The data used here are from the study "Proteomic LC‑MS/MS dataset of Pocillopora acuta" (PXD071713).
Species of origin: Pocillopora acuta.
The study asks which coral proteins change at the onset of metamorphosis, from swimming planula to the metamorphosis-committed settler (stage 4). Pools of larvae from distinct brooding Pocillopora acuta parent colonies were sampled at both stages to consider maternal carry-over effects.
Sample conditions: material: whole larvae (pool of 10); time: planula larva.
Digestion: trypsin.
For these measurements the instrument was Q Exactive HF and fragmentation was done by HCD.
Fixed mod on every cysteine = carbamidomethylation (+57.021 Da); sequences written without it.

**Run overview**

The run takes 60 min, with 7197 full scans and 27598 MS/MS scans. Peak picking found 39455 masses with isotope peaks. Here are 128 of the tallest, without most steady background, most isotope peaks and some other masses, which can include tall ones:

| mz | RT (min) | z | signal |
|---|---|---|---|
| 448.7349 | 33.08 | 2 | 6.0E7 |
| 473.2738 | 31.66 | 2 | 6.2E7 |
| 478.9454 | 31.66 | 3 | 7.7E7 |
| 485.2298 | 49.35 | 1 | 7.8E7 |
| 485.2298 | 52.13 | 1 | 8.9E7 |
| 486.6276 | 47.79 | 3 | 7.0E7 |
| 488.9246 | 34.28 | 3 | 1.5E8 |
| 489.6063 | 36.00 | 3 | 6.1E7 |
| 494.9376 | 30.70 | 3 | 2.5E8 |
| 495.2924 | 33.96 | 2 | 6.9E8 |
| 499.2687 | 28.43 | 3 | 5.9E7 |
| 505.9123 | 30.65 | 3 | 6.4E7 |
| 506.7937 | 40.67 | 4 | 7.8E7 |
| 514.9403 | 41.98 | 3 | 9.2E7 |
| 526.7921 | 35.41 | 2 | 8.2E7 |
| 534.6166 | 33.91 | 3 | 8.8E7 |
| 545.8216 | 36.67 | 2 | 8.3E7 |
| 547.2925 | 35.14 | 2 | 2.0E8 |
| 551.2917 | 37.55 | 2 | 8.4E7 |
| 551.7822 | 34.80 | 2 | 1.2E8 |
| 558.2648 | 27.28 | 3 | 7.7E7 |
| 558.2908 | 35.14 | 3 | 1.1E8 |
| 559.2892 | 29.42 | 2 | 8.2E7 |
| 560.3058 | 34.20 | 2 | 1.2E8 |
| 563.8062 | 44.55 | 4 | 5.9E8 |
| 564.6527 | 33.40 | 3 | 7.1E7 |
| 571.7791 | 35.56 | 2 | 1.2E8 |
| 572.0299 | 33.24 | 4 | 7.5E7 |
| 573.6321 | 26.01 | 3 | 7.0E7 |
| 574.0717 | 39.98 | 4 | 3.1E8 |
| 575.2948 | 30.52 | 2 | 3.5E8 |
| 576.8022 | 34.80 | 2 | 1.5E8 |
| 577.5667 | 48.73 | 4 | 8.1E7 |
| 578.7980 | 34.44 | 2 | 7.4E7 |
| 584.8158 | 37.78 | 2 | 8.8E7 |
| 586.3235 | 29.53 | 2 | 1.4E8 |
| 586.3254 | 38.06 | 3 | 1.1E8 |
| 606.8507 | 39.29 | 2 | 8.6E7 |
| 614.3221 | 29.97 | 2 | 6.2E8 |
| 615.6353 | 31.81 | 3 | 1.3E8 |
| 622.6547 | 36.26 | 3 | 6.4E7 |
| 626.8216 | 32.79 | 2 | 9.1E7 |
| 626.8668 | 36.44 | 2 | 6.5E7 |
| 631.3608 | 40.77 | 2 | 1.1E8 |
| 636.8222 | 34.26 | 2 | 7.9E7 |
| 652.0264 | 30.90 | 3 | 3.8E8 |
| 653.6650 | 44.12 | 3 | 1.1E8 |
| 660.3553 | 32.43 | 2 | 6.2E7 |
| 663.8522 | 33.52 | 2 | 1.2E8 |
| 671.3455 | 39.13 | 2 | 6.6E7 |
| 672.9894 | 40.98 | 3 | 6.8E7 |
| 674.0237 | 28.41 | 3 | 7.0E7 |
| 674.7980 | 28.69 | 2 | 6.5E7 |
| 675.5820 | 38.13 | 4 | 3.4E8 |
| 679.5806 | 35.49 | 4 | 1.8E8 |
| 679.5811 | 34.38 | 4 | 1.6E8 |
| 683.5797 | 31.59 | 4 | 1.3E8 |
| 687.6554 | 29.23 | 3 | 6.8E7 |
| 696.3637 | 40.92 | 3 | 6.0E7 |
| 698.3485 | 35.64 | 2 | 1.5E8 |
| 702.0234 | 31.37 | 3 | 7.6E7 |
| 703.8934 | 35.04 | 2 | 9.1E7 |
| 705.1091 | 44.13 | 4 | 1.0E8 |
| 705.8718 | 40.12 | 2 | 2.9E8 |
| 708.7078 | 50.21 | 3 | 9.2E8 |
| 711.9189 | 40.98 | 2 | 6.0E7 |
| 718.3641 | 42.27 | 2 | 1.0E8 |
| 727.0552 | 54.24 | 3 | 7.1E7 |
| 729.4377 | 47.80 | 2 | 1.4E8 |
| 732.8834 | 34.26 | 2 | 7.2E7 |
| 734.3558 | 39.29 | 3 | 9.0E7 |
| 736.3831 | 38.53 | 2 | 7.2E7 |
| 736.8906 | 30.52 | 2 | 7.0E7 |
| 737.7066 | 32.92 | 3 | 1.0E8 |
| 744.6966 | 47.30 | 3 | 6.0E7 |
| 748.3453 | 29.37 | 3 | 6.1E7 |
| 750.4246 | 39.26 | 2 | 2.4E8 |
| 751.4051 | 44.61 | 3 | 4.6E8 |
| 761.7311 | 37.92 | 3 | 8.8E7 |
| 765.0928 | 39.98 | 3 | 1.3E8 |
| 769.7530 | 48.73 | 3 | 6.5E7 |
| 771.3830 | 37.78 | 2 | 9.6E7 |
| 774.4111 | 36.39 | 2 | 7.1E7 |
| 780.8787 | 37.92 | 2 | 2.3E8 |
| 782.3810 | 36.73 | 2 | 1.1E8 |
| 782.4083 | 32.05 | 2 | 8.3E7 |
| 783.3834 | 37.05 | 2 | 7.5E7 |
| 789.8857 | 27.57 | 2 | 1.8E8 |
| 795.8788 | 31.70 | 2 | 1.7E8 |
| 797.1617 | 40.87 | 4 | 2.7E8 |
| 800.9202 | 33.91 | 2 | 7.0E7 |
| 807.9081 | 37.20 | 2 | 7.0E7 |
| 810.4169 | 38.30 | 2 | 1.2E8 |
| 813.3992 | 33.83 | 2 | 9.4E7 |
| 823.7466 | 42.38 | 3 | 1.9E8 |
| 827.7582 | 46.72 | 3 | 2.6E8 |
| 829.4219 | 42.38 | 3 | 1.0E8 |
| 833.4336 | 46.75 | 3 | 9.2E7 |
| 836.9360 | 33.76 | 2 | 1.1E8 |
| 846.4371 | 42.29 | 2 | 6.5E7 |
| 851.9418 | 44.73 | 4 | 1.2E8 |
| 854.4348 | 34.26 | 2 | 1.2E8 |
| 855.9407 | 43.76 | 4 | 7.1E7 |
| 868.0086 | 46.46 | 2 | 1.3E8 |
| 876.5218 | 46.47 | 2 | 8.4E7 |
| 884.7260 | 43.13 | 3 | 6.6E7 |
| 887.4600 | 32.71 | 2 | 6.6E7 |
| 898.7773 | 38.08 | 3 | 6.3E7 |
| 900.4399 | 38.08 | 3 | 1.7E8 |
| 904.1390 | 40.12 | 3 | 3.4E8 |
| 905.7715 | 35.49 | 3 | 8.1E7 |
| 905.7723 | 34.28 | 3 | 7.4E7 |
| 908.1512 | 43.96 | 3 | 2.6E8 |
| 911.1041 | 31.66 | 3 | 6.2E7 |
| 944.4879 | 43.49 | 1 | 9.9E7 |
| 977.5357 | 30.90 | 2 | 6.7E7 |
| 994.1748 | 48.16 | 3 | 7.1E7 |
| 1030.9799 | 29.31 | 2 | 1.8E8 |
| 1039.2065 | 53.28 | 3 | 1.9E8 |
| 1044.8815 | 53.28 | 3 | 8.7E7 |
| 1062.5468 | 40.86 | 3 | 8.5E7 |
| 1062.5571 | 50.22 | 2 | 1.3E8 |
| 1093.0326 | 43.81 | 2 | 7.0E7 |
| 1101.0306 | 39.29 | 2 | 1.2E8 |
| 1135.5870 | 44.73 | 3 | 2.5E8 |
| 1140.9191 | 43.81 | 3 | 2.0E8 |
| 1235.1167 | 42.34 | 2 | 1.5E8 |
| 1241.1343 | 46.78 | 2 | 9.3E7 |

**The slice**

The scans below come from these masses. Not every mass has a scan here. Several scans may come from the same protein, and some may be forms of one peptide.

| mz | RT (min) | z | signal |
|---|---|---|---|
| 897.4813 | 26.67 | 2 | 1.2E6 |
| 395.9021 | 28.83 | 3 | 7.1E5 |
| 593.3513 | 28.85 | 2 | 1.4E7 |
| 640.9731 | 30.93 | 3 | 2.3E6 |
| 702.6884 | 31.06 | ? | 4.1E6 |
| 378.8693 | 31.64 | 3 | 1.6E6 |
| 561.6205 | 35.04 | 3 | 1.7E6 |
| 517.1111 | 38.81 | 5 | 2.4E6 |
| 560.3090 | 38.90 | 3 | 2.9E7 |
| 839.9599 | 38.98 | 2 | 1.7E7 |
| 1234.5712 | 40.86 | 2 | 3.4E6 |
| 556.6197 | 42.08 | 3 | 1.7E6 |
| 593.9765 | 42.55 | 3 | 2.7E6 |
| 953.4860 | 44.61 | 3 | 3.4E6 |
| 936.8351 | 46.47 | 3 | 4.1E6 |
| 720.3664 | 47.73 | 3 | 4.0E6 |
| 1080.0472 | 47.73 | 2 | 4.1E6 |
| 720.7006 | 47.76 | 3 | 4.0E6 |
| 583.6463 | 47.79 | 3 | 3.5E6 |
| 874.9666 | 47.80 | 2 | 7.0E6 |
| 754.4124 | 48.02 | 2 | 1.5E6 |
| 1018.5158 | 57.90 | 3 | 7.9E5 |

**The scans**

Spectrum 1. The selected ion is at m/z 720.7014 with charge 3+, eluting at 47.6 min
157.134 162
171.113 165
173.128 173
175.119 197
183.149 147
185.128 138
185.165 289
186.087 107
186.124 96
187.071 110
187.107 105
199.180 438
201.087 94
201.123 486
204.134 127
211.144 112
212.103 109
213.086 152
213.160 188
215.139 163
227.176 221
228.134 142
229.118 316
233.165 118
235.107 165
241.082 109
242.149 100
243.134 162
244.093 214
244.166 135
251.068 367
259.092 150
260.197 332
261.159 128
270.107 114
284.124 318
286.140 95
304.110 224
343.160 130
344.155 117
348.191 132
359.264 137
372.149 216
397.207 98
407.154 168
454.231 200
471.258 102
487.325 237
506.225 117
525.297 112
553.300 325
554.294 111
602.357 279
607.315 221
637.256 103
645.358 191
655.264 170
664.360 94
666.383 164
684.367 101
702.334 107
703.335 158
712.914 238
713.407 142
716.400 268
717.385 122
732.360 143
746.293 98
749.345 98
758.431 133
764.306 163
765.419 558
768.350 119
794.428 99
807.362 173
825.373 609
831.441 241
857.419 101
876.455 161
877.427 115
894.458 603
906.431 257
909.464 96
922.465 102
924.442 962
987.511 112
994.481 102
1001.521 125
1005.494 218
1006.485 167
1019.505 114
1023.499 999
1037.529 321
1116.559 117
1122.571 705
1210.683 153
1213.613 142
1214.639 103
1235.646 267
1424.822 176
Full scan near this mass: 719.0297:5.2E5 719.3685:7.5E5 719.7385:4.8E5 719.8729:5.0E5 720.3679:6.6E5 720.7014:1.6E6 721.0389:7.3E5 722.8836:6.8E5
Suggested sequence: AGGGEPADLGVIVEEYDQVLK with an M+1 precursor, secure
Peak identities: 260.197 (y2) | 359.264 (y3) | 487.325 (y4) | 244.166 (y4++) | 602.357 (y5) | 765.419 (y6) | 894.458 (y7) | 1023.499 (y8) | 1122.571 (y9) | 1235.646 (y10) | 987.511 (y18++) | 186.087 (b3) | 372.149 (b5) | 655.264 (b8) | 768.350 (b9) | 825.373 (b10) | 924.442 (b11) | 1037.529 (b12) | 876.455 (y7-H2O) | 877.427 (y7-NH3) | 1005.494 (y8-H2O) | 1006.485 (y8-NH3) | 637.256 (b8-H2O) | 807.362 (b10-H2O) | 906.431 (b11-H2O) | 1019.505 (b12-H2O) | 344.155 (a5) | 171.113 (internal LG) | 185.165 (internal VI-CO) | 187.071 (internal GE) | 201.123 (internal DL-CO) | 213.160 (internal VI) | 228.134 (internal QV) | 229.118 (internal DL) | 241.082 (internal EE-H2O) | 244.093 (internal DQ) | 259.092 (internal EE) | 284.124 (internal GEP) | 286.140 (internal DLG) | 343.160 (internal DQV) | 397.207 (internal PADL) | 407.154 (internal YDQ) | 454.231 (internal PADLG) | 506.225 (internal YDQV) | 553.300 (internal PADLGV)

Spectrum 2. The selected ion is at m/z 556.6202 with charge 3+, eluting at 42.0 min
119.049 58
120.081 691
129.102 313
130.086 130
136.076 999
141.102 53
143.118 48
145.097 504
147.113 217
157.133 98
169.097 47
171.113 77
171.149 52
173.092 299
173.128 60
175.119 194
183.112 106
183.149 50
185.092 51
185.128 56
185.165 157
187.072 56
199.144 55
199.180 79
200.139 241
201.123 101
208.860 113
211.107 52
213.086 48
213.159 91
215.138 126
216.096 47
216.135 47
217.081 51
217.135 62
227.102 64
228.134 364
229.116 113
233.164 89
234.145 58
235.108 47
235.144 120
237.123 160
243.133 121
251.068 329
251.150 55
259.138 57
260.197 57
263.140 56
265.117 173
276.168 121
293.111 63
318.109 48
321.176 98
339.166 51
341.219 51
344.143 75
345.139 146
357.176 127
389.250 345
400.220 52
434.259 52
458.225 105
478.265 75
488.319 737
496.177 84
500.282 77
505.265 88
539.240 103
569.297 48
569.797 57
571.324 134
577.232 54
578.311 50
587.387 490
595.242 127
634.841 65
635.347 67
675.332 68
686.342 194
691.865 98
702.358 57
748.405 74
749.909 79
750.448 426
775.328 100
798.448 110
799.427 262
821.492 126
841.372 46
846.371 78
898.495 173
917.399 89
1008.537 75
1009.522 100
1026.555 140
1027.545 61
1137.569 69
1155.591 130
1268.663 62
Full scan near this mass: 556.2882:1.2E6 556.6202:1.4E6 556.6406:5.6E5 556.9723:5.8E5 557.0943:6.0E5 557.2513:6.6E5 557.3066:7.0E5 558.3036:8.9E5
Suggested sequence: TDQIMADAAYVVLTR with an M+1 precursor, secure
Peak identities: 175.119 (y1) | 276.168 (y2) | 389.250 (y3) | 488.319 (y4) | 587.387 (y5) | 750.448 (y6) | 821.492 (y7) | 217.081 (b2) | 345.139 (b3) | 458.225 (b4) | 775.328 (b7) | 846.371 (b8) | 917.399 (b9) | 259.138 (y2-NH3) | 318.109 (internal MAD) | 357.176 (internal DQI) | 136.076 (immonium Y)

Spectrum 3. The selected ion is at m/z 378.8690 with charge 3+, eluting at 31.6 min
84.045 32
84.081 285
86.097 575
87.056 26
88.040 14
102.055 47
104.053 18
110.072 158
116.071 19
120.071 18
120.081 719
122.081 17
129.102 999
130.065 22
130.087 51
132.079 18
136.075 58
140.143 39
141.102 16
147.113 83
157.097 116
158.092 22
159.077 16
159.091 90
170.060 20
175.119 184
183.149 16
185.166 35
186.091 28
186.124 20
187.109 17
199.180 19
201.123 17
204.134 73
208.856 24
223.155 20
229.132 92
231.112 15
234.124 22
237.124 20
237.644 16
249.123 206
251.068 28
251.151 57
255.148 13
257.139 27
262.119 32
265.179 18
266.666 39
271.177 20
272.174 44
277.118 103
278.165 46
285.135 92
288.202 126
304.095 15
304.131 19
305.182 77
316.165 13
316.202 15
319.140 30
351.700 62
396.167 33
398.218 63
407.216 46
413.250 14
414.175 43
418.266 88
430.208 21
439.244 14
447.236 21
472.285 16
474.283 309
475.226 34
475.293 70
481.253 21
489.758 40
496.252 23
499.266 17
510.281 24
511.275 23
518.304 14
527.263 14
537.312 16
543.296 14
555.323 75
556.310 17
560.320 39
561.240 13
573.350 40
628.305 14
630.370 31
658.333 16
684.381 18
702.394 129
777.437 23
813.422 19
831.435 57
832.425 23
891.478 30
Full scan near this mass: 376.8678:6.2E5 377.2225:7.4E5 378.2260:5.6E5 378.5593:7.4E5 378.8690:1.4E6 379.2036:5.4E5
Suggested sequence: GVFEFHLTGK, secure
Peak identities: 147.113 (y1) | 204.134 (y2) | 305.182 (y3) | 418.266 (y4) | 555.323 (y5) | 278.165 (y5++) | 702.394 (y6) | 351.700 (y6++) | 831.435 (y7) | 489.758 (y8++) | 157.097 (b2) | 130.087 (y1-NH3) | 186.124 (y2-H2O) | 187.109 (y2-NH3) | 201.123 (y4-NH3++) | 537.312 (y5-H2O) | 684.381 (y6-H2O) | 813.422 (y7-H2O) | 407.216 (y7-H2O++) | 129.102 (a2) | 159.077 (internal TG) | 223.155 (internal HL-CO) | 249.123 (internal FE-CO) | 251.151 (internal HL) | 257.139 (internal FH-CO) | 277.118 (internal FE) | 285.135 (internal FH) | 396.167 (internal EFH-H2O) | 398.218 (internal FHL) | 414.175 (internal EFH) | 499.266 (internal FHLT) | 527.263 (internal EFHL) | 84.045 (immonium E-H2O) | 84.081 (immonium K-NH3) | 86.097 (immonium L/I) | 102.055 (immonium E) | 110.072 (immonium H) | 120.081 (immonium F)
Probable co-eluting peptide: IKNFGVWLR, 3+, precursor 378.23. Ions: 175.119 (y1) | 288.202 (y2) | 474.283 (y3) | 560.320 (b5) | 573.350 (y4) | 630.370 (y5) | 777.437 (y6) | 891.478 (y7)

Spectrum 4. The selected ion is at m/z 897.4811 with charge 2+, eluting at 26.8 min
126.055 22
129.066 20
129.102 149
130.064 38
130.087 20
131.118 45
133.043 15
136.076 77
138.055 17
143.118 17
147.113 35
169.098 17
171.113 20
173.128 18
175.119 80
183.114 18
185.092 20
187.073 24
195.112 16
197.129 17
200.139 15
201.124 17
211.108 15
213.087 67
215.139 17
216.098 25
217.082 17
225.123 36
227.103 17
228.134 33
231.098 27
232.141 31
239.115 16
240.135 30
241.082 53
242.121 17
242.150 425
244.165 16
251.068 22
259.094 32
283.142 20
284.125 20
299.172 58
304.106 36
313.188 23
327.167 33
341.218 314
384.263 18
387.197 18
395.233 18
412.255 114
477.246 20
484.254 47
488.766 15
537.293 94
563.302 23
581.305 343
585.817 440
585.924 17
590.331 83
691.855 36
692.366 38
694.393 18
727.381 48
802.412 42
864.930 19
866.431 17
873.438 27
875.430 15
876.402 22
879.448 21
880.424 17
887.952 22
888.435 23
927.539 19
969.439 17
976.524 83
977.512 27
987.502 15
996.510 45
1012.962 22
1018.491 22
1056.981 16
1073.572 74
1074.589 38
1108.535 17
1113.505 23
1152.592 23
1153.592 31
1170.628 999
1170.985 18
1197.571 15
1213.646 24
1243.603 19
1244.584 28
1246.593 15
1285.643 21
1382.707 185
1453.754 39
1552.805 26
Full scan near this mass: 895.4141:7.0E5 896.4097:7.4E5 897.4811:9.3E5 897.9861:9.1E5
Suggested sequence: IQVAPDPPPGQIPPPDR, secure
Peak identities: 175.119 (y1) | 387.197 (y3) | 484.254 (y4) | 581.305 (y5) | 694.393 (y6) | 976.524 (y9) | 488.766 (y9++) | 1073.572 (y10) | 537.293 (y10++) | 1170.628 (y11) | 585.817 (y11++) | 1285.643 (y12) | 1382.707 (y13) | 691.855 (y13++) | 1453.754 (y14) | 727.381 (y14++) | 1552.805 (y15) | 242.150 (b2) | 341.218 (b3) | 412.255 (b4) | 1213.646 (b12) | 563.302 (y5-H2O) | 1153.592 (y11-NH3) | 225.123 (b2-NH3) | 395.233 (b4-NH3) | 384.263 (a4) | 143.118 (internal VA-CO) | 169.098 (internal AP) | 171.113 (internal VA) | 185.092 (internal PD-CO) | 195.112 (internal PP) | 200.139 (internal QV-CO) | 213.087 (internal PD) | 228.134 (internal QV) | 283.142 (internal PGQ) | 284.125 (internal APD) | 299.172 (internal QVA) | 477.246 (internal PPPGQ) | 590.331 (internal PPPGQI)

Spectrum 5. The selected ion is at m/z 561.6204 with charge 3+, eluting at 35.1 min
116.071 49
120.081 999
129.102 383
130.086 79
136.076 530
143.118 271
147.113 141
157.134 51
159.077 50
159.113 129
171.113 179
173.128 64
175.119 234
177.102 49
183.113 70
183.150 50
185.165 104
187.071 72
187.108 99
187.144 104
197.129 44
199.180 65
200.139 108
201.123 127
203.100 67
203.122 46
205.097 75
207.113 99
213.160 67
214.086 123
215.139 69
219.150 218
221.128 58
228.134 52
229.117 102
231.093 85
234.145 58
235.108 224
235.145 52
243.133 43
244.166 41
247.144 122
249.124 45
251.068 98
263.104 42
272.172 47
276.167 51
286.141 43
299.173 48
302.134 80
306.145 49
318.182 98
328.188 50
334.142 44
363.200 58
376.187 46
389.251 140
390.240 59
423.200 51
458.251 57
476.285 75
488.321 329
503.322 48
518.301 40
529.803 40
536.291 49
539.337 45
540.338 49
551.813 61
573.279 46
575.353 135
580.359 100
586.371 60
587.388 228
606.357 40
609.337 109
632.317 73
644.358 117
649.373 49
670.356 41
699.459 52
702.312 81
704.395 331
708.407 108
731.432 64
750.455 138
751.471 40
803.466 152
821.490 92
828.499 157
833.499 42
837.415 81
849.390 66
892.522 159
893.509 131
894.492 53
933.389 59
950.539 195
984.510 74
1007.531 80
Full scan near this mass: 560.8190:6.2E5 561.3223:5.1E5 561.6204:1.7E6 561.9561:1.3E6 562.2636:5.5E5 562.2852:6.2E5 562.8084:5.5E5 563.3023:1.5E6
Suggested sequence: TDQIM(+15.99)ADAAYVVLTR, secure
Peak identities: 175.119 (y1) | 276.167 (y2) | 389.251 (y3) | 488.321 (y4) | 587.388 (y5) | 750.455 (y6) | 821.490 (y7) | 892.522 (y8) | 933.389 (b9) | 136.076 (immonium Y)
Probable co-eluting peptide: AVFVEVLTSR, 2+, precursor 560.82. Ions: 171.113 (b2) | 318.182 (b3) | 363.200 (y3) | 476.285 (y4) | 575.353 (y5) | 704.395 (y6) | 803.466 (y7)

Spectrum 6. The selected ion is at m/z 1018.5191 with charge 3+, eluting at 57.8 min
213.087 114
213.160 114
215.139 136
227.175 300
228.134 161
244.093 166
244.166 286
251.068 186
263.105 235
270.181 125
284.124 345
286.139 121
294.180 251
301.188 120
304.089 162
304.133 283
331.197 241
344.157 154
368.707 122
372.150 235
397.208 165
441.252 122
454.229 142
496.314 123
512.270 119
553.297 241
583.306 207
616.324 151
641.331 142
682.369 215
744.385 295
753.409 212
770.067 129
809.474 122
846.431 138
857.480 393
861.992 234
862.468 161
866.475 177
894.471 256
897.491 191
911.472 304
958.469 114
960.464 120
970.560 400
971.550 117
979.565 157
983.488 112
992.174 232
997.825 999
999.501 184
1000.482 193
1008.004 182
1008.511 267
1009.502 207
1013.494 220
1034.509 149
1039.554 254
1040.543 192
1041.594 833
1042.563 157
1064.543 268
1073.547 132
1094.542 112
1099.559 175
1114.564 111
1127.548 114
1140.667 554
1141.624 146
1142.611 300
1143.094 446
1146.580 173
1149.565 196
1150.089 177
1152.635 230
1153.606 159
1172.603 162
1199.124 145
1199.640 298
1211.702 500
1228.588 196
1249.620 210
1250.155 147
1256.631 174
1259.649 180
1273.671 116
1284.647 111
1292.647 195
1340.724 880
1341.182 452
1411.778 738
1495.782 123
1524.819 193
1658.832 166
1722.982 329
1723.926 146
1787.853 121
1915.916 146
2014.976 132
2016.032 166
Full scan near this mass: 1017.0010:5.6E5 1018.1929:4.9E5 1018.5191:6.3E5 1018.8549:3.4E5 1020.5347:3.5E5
Suggested sequence: AGGGEPADLGVIVEEYDQVLKGNVAEFFK with an M+2 precursor, favoured; else AGGGEPADLGVIVEEYDQ(+0.98)VLKGNVAEFFK with an M+1 precursor, outside chance
Deamidation and a 13C precursor both add about 1 Da.
Peak identities under the best match: 294.180 (y2) | 441.252 (y3) | 641.331 (y5) | 911.472 (y8) | 1039.554 (y9) | 1152.635 (y10) | 1915.916 (y16) | 958.469 (y16++) | 2014.976 (y17) | 1008.004 (y17++) | 1064.543 (y18++) | 1142.611 (y20++) | 1199.124 (y21++) | 1256.631 (y22++) | 372.150 (b5) | 1099.559 (b22++) | 999.501 (y17-NH3++) | 344.157 (a5) | 1008.511 (y17++ iso1)

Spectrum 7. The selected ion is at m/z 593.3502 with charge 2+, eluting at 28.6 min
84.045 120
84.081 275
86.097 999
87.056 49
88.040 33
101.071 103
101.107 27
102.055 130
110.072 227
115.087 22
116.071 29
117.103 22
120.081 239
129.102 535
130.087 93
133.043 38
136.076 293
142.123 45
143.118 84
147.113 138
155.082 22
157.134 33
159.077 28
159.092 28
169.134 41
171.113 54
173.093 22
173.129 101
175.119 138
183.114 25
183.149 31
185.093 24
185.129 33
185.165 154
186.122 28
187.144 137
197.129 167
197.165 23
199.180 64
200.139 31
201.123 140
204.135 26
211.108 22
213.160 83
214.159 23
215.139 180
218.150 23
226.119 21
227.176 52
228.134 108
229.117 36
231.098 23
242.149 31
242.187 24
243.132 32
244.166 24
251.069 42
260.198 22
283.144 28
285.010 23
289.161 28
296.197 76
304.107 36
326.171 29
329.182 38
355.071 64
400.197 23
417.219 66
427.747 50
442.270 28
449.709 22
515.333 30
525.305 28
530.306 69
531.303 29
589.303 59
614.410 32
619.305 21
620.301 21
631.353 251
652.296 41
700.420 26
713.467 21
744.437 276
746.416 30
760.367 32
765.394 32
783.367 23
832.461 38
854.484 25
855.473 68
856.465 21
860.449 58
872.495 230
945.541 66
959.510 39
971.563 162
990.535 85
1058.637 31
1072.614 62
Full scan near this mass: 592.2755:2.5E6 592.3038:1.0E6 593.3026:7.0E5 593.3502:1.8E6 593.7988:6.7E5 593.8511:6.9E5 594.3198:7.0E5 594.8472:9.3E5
Suggested sequence: ITVQLTIQNR, secure
Peak identities: 175.119 (y1) | 289.161 (y2) | 417.219 (y3) | 530.306 (y4) | 631.353 (y5) | 744.437 (y6) | 872.495 (y7) | 971.563 (y8) | 1072.614 (y9) | 215.139 (b2) | 442.270 (b4) | 400.197 (y3-NH3) | 854.484 (y7-H2O) | 855.473 (y7-NH3) | 427.747 (y7-H2O++) | 197.129 (b2-H2O) | 296.197 (b3-H2O) | 187.144 (a2) | 329.182 (internal TVQ) | 84.045 (immonium Q-NH3) | 86.097 (immonium L/I) | 87.056 (immonium N) | 101.071 (immonium Q)

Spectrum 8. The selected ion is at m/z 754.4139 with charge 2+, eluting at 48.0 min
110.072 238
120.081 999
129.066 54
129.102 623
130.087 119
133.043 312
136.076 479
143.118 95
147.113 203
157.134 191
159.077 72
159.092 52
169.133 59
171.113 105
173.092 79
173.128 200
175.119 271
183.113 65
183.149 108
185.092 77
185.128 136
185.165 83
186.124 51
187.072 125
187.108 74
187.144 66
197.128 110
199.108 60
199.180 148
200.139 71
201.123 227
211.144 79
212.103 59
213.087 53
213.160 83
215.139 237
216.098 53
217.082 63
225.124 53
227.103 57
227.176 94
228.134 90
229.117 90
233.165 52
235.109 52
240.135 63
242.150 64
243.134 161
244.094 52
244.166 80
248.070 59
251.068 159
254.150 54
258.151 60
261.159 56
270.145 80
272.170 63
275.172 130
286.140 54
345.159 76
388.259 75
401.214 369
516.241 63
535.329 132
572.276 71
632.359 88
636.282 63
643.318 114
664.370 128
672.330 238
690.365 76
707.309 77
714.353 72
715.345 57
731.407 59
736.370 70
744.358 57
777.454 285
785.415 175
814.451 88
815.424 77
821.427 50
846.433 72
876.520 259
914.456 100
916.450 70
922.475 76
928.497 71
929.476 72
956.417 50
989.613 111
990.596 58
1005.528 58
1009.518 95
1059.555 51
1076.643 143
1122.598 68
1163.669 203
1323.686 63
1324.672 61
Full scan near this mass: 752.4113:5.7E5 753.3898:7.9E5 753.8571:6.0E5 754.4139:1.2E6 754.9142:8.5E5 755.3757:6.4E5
Suggested sequence: LACSSLVLEFLGAK, secure
Peak identities: 147.113 (y1) | 275.172 (y3) | 388.259 (y4) | 535.329 (y5) | 664.370 (y6) | 777.454 (y7) | 876.520 (y8) | 989.613 (y9) | 1076.643 (y10) | 1163.669 (y11) | 1323.686 (y12) | 185.128 (b2) | 345.159 (b3) | 129.102 (y1-H2O) | 130.087 (y1-NH3) | 200.139 (y2-H2O) | 201.123 (y2-NH3) | 157.134 (a2) | 242.150 (internal LGA) | 120.081 (immonium F) | 133.043 (immonium C(cam))

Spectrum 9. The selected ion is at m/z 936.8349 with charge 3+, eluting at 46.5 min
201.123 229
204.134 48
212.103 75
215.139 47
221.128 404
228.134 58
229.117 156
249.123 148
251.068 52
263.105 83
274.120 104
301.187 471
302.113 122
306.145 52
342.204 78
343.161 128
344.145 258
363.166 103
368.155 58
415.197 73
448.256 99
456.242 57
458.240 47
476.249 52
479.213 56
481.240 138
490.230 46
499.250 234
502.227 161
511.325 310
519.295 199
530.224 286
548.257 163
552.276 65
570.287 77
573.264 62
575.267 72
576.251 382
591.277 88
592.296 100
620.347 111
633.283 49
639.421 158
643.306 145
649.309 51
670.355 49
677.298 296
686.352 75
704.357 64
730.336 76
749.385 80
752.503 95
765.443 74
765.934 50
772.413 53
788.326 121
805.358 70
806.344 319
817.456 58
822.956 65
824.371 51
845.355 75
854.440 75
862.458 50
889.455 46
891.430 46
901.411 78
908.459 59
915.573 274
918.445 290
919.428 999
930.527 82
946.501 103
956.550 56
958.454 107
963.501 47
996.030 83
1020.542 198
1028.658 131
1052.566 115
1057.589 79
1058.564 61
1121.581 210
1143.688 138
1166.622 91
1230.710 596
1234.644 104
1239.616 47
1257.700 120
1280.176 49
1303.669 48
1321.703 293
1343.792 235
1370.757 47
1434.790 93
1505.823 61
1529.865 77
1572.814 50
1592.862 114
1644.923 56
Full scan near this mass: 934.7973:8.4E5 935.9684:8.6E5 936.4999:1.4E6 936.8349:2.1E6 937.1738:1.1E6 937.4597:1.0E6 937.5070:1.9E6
Suggested sequence: TFGGIDILVNNASAISLTGTLETPM(+15.99)KK with an M+1 precursor, probable
Peak identities: 519.295 (y4) | 620.347 (y5) | 749.385 (y6) | 862.458 (y7) | 963.501 (y8) | 1020.542 (y9) | 1121.581 (y10) | 1321.703 (y12) | 1434.790 (y13) | 1505.823 (y14) | 1592.862 (y15) | 889.455 (y17++) | 946.501 (y18++) | 996.030 (y19++) | 1052.566 (y20++) | 1166.622 (y22++) | 1280.176 (y25++) | 249.123 (b2) | 306.145 (b3) | 363.166 (b4) | 476.249 (b5) | 591.277 (b6) | 704.357 (b7) | 817.456 (b8) | 1057.589 (y10-CH4SO) | 1257.700 (y12-CH4SO) | 1303.669 (y12-H2O) | 458.240 (b5-H2O) | 573.264 (b6-H2O) | 686.352 (b7-H2O) | 221.128 (a2) | 448.256 (a5) | 228.134 (internal GGI) | 342.204 (internal IDI) | 343.161 (internal GGID)

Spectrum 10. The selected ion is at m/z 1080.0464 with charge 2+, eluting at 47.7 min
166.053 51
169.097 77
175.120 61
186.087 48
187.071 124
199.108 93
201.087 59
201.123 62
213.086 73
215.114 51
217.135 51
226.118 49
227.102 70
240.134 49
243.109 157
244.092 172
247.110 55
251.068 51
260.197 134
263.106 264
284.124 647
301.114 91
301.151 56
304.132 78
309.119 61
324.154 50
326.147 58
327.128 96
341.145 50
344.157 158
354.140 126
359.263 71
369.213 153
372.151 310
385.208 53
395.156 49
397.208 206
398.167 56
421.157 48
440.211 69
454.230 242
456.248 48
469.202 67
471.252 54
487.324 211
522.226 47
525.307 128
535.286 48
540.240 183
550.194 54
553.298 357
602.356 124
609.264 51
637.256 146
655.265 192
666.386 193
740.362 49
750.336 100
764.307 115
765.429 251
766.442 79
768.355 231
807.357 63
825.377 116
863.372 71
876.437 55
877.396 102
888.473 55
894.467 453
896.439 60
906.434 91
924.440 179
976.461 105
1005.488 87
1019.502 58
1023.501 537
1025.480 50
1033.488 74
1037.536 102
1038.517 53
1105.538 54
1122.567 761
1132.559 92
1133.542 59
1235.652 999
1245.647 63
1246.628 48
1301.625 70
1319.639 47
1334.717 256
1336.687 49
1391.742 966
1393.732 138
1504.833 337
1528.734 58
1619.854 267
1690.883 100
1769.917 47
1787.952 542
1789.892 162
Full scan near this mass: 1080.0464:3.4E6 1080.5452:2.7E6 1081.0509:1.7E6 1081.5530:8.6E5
Suggested sequence: AGGGEPADLGVIVEEYDQVLK, secure
Peak identities: 260.197 (y2) | 359.263 (y3) | 487.324 (y4) | 602.356 (y5) | 765.429 (y6) | 894.467 (y7) | 1023.501 (y8) | 1122.567 (y9) | 1235.652 (y10) | 1334.717 (y11) | 1391.742 (y12) | 1504.833 (y13) | 1619.854 (y14) | 1690.883 (y15) | 1787.952 (y16) | 186.087 (b3) | 243.109 (b4) | 372.151 (b5) | 469.202 (b6) | 540.240 (b7) | 655.265 (b8) | 768.355 (b9) | 825.377 (b10) | 924.440 (b11) | 1037.536 (b12) | 876.437 (y7-H2O) | 1005.488 (y8-H2O) | 1105.538 (y9-NH3) | 1769.917 (y16-H2O) | 354.140 (b5-H2O) | 522.226 (b7-H2O) | 637.256 (b8-H2O) | 750.336 (b9-H2O) | 807.357 (b10-H2O) | 906.434 (b11-H2O) | 1019.502 (b12-H2O) | 215.114 (a4) | 344.157 (a5) | 740.362 (a9) | 169.097 (internal PA) | 187.071 (internal GE) | 199.108 (internal EP-CO) | 227.102 (internal EP) | 244.092 (internal DQ) | 284.124 (internal GEP) | 301.114 (internal GGGE) | 341.145 (internal GGEP) | 385.208 (internal DLGV) | 397.208 (internal PADL) | 454.230 (internal PADLG) | 456.248 (internal DQVL) | 553.298 (internal PADLGV)

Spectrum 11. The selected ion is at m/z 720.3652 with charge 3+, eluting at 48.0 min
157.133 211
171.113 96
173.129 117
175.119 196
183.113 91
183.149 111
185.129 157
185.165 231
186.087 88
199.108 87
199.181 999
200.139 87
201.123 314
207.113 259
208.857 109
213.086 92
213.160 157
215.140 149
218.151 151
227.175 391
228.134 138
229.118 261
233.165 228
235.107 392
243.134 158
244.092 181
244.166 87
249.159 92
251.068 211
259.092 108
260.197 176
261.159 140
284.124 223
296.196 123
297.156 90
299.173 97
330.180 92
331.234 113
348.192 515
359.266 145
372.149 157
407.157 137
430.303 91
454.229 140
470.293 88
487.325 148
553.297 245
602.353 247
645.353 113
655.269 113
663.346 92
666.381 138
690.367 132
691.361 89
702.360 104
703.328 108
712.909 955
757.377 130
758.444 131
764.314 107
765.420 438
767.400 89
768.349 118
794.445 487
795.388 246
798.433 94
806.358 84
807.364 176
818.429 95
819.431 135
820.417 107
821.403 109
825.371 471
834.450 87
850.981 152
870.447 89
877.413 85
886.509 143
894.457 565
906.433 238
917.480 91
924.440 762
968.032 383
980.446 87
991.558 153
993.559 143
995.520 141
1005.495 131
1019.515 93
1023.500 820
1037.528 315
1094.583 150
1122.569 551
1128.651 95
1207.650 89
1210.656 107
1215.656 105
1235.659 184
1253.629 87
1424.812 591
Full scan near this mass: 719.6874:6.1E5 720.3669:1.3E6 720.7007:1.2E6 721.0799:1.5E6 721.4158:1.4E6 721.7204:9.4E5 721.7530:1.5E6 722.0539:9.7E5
The same neutral mass as scan 10, in a different charge state and at about the same time. Shared peaks include that scan's y3, y4, y5, y6, y7, y8, y9 and y10.
Suggested sequence: AGGGEPADLGVIVEEYDQVLK, secure
Peak identities: 260.197 (y2) | 359.266 (y3) | 487.325 (y4) | 244.166 (y4++) | 602.353 (y5) | 765.420 (y6) | 894.457 (y7) | 1023.500 (y8) | 1122.569 (y9) | 1235.659 (y10) | 186.087 (b3) | 372.149 (b5) | 655.269 (b8) | 768.349 (b9) | 825.371 (b10) | 924.440 (b11) | 1037.528 (b12) | 470.293 (y4-NH3) | 1005.495 (y8-H2O) | 807.364 (b10-H2O) | 906.433 (b11-H2O) | 1019.515 (b12-H2O) | 244.092 (internal GGE) | 284.124 (internal GEP) | 407.157 (internal YDQ) | 454.229 (internal PADLG) | 553.297 (internal PADLGV)

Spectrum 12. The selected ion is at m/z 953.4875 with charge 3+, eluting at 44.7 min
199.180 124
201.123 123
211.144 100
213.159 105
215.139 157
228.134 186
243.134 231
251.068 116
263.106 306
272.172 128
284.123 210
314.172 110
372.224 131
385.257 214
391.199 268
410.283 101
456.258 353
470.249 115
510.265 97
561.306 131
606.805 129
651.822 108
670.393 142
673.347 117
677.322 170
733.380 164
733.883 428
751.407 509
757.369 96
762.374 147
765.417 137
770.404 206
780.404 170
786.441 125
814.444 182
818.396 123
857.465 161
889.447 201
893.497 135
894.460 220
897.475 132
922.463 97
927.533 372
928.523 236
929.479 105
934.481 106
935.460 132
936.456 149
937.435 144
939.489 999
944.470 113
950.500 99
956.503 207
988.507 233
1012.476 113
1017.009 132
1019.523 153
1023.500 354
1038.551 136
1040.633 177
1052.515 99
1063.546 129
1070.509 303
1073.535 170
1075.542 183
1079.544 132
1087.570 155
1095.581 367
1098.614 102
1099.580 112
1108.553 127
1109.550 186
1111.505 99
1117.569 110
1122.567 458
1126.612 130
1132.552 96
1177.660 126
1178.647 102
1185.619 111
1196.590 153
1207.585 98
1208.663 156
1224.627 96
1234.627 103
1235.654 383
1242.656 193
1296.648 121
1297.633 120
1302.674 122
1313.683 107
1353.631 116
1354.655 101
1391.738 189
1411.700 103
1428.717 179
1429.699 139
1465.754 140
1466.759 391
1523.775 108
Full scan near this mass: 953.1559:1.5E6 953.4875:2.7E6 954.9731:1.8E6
Suggested sequence: LEAAADKAGGGEPADLGVIVEEYDQVLK with an M+1 precursor, probable
Peak identities: 765.417 (y6) | 894.460 (y7) | 1023.500 (y8) | 1122.567 (y9) | 1235.654 (y10) | 1391.738 (y12) | 243.134 (b2) | 314.172 (b3) | 770.404 (b8) | 1070.509 (b12) | 1353.631 (b15) | 677.322 (b15++) | 762.374 (b17++) | 1052.515 (b12-H2O) | 215.139 (a2)

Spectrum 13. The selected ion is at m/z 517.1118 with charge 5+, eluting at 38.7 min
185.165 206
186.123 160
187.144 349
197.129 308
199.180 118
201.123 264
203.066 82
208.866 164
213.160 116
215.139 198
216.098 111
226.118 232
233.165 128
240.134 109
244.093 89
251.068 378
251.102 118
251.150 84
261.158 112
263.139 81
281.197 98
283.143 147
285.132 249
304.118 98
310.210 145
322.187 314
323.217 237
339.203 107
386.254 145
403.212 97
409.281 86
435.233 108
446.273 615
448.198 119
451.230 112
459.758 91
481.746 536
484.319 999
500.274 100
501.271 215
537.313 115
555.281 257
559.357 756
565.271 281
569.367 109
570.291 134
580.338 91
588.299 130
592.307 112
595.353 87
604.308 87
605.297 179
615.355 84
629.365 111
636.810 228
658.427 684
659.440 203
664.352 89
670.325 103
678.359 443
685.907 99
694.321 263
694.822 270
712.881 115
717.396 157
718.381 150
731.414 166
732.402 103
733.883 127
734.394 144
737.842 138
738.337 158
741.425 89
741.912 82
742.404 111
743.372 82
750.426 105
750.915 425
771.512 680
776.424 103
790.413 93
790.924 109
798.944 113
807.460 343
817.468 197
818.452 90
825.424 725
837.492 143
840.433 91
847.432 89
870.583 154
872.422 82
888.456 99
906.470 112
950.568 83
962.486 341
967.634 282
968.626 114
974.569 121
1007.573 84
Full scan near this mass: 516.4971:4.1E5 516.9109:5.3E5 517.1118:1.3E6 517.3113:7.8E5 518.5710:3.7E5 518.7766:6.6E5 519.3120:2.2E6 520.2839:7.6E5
Suggested sequence: NELHGLLEKPQLAGIPVLVLGNKK with an M+1 precursor, probable
Peak identities: 446.273 (y4) | 559.357 (y5) | 658.427 (y6) | 771.512 (y7) | 386.254 (y7++) | 870.583 (y8) | 967.634 (y9) | 484.319 (y9++) | 323.217 (y9+++) | 569.367 (y11++) | 244.093 (b2) | 664.352 (b6) | 906.470 (b8) | 750.915 (b14++) | 807.460 (b15++) | 888.456 (b8-H2O) | 678.359 (b12-NH3++) | 741.912 (b14-H2O++) | 742.404 (b14-NH3++) | 798.944 (b15-NH3++) | 216.098 (a2) | 339.203 (internal PQL) | 409.281 (internal PVLV)

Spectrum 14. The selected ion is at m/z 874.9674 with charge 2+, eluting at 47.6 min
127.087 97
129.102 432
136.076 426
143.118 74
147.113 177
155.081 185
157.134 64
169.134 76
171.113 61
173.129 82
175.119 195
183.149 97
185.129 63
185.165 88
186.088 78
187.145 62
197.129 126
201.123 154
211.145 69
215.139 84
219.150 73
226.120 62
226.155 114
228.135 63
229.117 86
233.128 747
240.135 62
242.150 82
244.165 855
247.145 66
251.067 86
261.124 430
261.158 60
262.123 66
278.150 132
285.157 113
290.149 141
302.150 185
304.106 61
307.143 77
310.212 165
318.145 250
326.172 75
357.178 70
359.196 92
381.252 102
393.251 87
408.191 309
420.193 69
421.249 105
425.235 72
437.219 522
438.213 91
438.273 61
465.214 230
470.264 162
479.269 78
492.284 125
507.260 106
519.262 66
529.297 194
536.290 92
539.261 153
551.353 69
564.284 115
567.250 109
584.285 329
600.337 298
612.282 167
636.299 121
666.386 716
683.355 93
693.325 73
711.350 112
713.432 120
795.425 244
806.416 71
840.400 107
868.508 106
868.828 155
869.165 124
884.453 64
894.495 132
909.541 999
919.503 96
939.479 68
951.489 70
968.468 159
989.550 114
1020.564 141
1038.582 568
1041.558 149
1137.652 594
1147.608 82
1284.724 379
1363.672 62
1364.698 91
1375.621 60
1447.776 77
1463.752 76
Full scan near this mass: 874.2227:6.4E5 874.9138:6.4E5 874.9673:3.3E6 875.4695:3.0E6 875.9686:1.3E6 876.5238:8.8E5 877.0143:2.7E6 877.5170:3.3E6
Suggested sequence: FGPYFVEPVIAGLDPK, secure
Peak identities: 147.113 (y1) | 244.165 (y2) | 359.196 (y3) | 529.297 (y5) | 600.337 (y6) | 909.541 (y9) | 1038.582 (y10) | 1137.652 (y11) | 1284.724 (y12) | 1447.776 (y13) | 302.150 (b3) | 465.214 (b4) | 612.282 (b5) | 711.350 (b6) | 840.400 (b7) | 129.102 (y1-H2O) | 226.155 (y2-H2O) | 1020.564 (y10-H2O) | 437.219 (a4) | 584.285 (a5) | 683.355 (a6) | 242.150 (internal IAG) | 310.212 (internal PVI) | 318.145 (internal GPY) | 326.172 (internal VEP) | 357.178 (internal AGLD) | 381.252 (internal PVIA) | 408.191 (internal PYF) | 438.273 (internal PVIAG) | 507.260 (internal PYFV) | 551.353 (internal PVIAGL) | 636.299 (internal PYFVE) | 136.076 (immonium Y)

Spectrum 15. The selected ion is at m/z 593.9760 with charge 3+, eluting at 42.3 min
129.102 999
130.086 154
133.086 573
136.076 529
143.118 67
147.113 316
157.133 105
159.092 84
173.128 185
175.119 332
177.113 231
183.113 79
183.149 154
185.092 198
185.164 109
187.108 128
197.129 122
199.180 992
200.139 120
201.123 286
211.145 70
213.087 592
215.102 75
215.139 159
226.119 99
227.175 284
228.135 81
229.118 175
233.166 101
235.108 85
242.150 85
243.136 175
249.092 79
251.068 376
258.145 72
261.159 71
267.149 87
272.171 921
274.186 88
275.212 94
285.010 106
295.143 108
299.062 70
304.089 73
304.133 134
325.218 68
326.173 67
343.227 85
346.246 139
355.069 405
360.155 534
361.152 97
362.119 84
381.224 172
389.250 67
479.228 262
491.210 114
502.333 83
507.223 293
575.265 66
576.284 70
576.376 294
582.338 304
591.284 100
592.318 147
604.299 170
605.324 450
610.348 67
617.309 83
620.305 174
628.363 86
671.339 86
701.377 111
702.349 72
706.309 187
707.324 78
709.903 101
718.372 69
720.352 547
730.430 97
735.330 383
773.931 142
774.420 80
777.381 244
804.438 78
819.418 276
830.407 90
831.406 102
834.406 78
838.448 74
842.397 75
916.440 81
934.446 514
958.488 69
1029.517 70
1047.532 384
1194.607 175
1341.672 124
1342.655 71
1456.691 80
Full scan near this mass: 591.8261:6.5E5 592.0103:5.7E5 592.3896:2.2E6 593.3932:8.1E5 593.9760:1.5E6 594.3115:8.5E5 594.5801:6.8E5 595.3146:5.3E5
Suggested sequence: LLPDFFLDVDGSDAKK, secure
Peak identities: 147.113 (y1) | 275.212 (y2) | 346.246 (y3) | 605.324 (y6) | 720.352 (y7) | 819.418 (y8) | 934.446 (y9) | 1047.532 (y10) | 1194.607 (y11) | 1341.672 (y12) | 671.339 (y12++) | 1456.691 (y13) | 777.381 (y14++) | 227.175 (b2) | 129.102 (y1-H2O) | 130.086 (y1-NH3) | 702.349 (y7-H2O) | 916.440 (y9-H2O) | 1029.517 (y10-H2O) | 199.180 (a2) | 326.173 (internal LPD) | 360.155 (internal PDF) | 507.223 (internal PDFF) | 620.305 (internal PDFFL) | 735.330 (internal PDFFLD)

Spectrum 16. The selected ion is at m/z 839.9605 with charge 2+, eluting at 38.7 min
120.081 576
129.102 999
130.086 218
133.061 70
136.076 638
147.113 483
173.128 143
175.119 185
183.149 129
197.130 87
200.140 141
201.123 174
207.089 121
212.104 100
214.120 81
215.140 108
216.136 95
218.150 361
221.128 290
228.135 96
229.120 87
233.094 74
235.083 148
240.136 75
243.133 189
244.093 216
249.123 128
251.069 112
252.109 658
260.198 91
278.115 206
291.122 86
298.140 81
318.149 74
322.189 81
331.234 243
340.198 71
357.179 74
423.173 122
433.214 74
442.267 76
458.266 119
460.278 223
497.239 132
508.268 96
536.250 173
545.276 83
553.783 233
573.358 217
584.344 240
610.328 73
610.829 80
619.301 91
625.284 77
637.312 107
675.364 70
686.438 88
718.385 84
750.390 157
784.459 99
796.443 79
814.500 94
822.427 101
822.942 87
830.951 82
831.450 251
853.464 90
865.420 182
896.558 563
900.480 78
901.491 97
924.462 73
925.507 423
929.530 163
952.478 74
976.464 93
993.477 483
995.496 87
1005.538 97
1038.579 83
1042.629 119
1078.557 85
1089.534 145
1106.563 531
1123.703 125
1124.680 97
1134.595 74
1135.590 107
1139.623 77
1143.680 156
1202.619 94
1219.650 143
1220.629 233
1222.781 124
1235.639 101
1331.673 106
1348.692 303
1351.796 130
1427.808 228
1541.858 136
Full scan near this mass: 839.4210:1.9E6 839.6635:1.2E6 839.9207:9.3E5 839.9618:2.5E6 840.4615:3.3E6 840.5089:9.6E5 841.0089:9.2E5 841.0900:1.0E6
Suggested sequence: HNGNLTLDQIIEIAK, secure
Peak identities: 147.113 (y1) | 218.150 (y2) | 331.234 (y3) | 460.278 (y4) | 573.358 (y5) | 686.438 (y6) | 814.500 (y7) | 929.530 (y8) | 1042.629 (y9) | 1143.680 (y10) | 1427.808 (y13) | 1541.858 (y14) | 252.109 (b2) | 423.173 (b4) | 536.250 (b5) | 637.312 (b6) | 750.390 (b7) | 865.420 (b8) | 433.214 (b8++) | 993.477 (b9) | 497.239 (b9++) | 1106.563 (b10) | 553.783 (b10++) | 1219.650 (b11) | 610.328 (b11++) | 1348.692 (b12) | 129.102 (y1-H2O) | 130.086 (y1-NH3) | 200.140 (y2-H2O) | 201.123 (y2-NH3) | 442.267 (y4-H2O) | 235.083 (b2-NH3) | 291.122 (b3-H2O) | 619.301 (b6-H2O) | 976.464 (b9-NH3) | 1089.534 (b10-NH3) | 545.276 (b10-NH3++) | 1202.619 (b11-NH3) | 1331.673 (b12-NH3) | 830.951 (precursor-H2O++) | 831.450 (precursor-NH3++) | 197.130 (internal LT-H2O) | 215.140 (internal LT) | 228.135 (internal NL) | 229.120 (internal LD) | 243.133 (internal IE) | 244.093 (internal DQ) | 357.179 (internal LDQ) | 610.829 (b11++ iso1)

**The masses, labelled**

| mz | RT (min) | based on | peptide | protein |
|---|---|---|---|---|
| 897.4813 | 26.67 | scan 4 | IQVAPDPPPGQIPPPDR | K Homology domain-containing protein (A0A3M6U110) |
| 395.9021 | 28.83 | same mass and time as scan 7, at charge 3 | ITVQLTIQNR | Large ribosomal subunit protein uL11 (A0A3M6UF07) |
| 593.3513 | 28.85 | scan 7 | ITVQLTIQNR | Large ribosomal subunit protein uL11 (A0A3M6UF07) |
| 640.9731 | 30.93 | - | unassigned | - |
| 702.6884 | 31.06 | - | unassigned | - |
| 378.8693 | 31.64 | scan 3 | GVFEFHLTGK | Hydroxysteroid dehydrogenase-like protein 2 (A0AAU9XUB0) |
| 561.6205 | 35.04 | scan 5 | TDQIM(+15.99)ADAAYVVLTR | Hydroxysteroid dehydrogenase-like protein 2 (A0AAU9XUB0) |
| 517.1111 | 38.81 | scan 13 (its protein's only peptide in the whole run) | NELHGLLEKPQLAGIPVLVLGNKK with an M+1 precursor | ADP-ribosylation factor-like protein 8B (A0A3M6UZN6) (rests on one peptide) |
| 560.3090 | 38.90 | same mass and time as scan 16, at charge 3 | HNGNLTLDQIIEIAK | Large ribosomal subunit protein uL11 (A0A3M6UF07) |
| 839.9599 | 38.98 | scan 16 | HNGNLTLDQIIEIAK | Large ribosomal subunit protein uL11 (A0A3M6UF07) |
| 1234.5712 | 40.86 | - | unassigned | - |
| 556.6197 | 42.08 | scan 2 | TDQIMADAAYVVLTR with an M+1 precursor | Hydroxysteroid dehydrogenase-like protein 2 (A0AAU9XUB0) |
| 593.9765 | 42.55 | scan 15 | LLPDFFLDVDGSDAKK | Hydroxysteroid dehydrogenase-like protein 2 (A0AAU9XUB0) |
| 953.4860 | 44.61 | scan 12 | LEAAADKAGGGEPADLGVIVEEYDQVLK with an M+1 precursor | Adenylyl cyclase-associated protein (A0A3M6TZD8) |
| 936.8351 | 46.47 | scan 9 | TFGGIDILVNNASAISLTGTLETPM(+15.99)KK with an M+1 precursor | Hydroxysteroid dehydrogenase-like protein 2 (A0AAU9XUB0) |
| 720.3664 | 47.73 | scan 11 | AGGGEPADLGVIVEEYDQVLK | Adenylyl cyclase-associated protein (A0A3M6TZD8) |
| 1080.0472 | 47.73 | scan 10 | AGGGEPADLGVIVEEYDQVLK | Adenylyl cyclase-associated protein (A0A3M6TZD8) |
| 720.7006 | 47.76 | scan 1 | AGGGEPADLGVIVEEYDQVLK with an M+1 precursor | Adenylyl cyclase-associated protein (A0A3M6TZD8) |
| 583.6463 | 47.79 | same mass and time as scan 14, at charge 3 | FGPYFVEPVIAGLDPK | Proteasome subunit beta (A0A3M6TXZ7) |
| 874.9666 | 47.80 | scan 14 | FGPYFVEPVIAGLDPK | Proteasome subunit beta (A0A3M6TXZ7) |
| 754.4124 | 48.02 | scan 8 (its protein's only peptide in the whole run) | LACSSLVLEFLGAK | PX domain-containing protein (A0A3M6UNJ6) (rests on one peptide) |
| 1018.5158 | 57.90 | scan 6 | AGGGEPADLGVIVEEYDQVLKGNVAEFFK with an M+2 precursor (uncertain) | Adenylyl cyclase-associated protein (A0A3M6TZD8) |

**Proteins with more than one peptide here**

- Scans 1, 6, 10, 11 and 12: 3 peptides of Adenylyl cyclase-associated protein (pdam_00015675, A0A3M6TZD8, Pocillopora damicornis). These scans cover residues 19-54 of its 442 residues.
- Scans 2, 3, 5, 9 and 15: 4 peptides of Hydroxysteroid dehydrogenase-like protein 2 (PMEA_00029647, A0AAU9XUB0, Pocillopora meandrina). These scans cover residues 86-112, 598-612, 648-663 and 704-713 of its 847 residues.
- Scans 7 and 16: 2 peptides of Large ribosomal subunit protein uL11 (pdam_00007957, A0A3M6UF07, Pocillopora damicornis). These scans cover residues 58-67 and 100-114 of its 208 residues.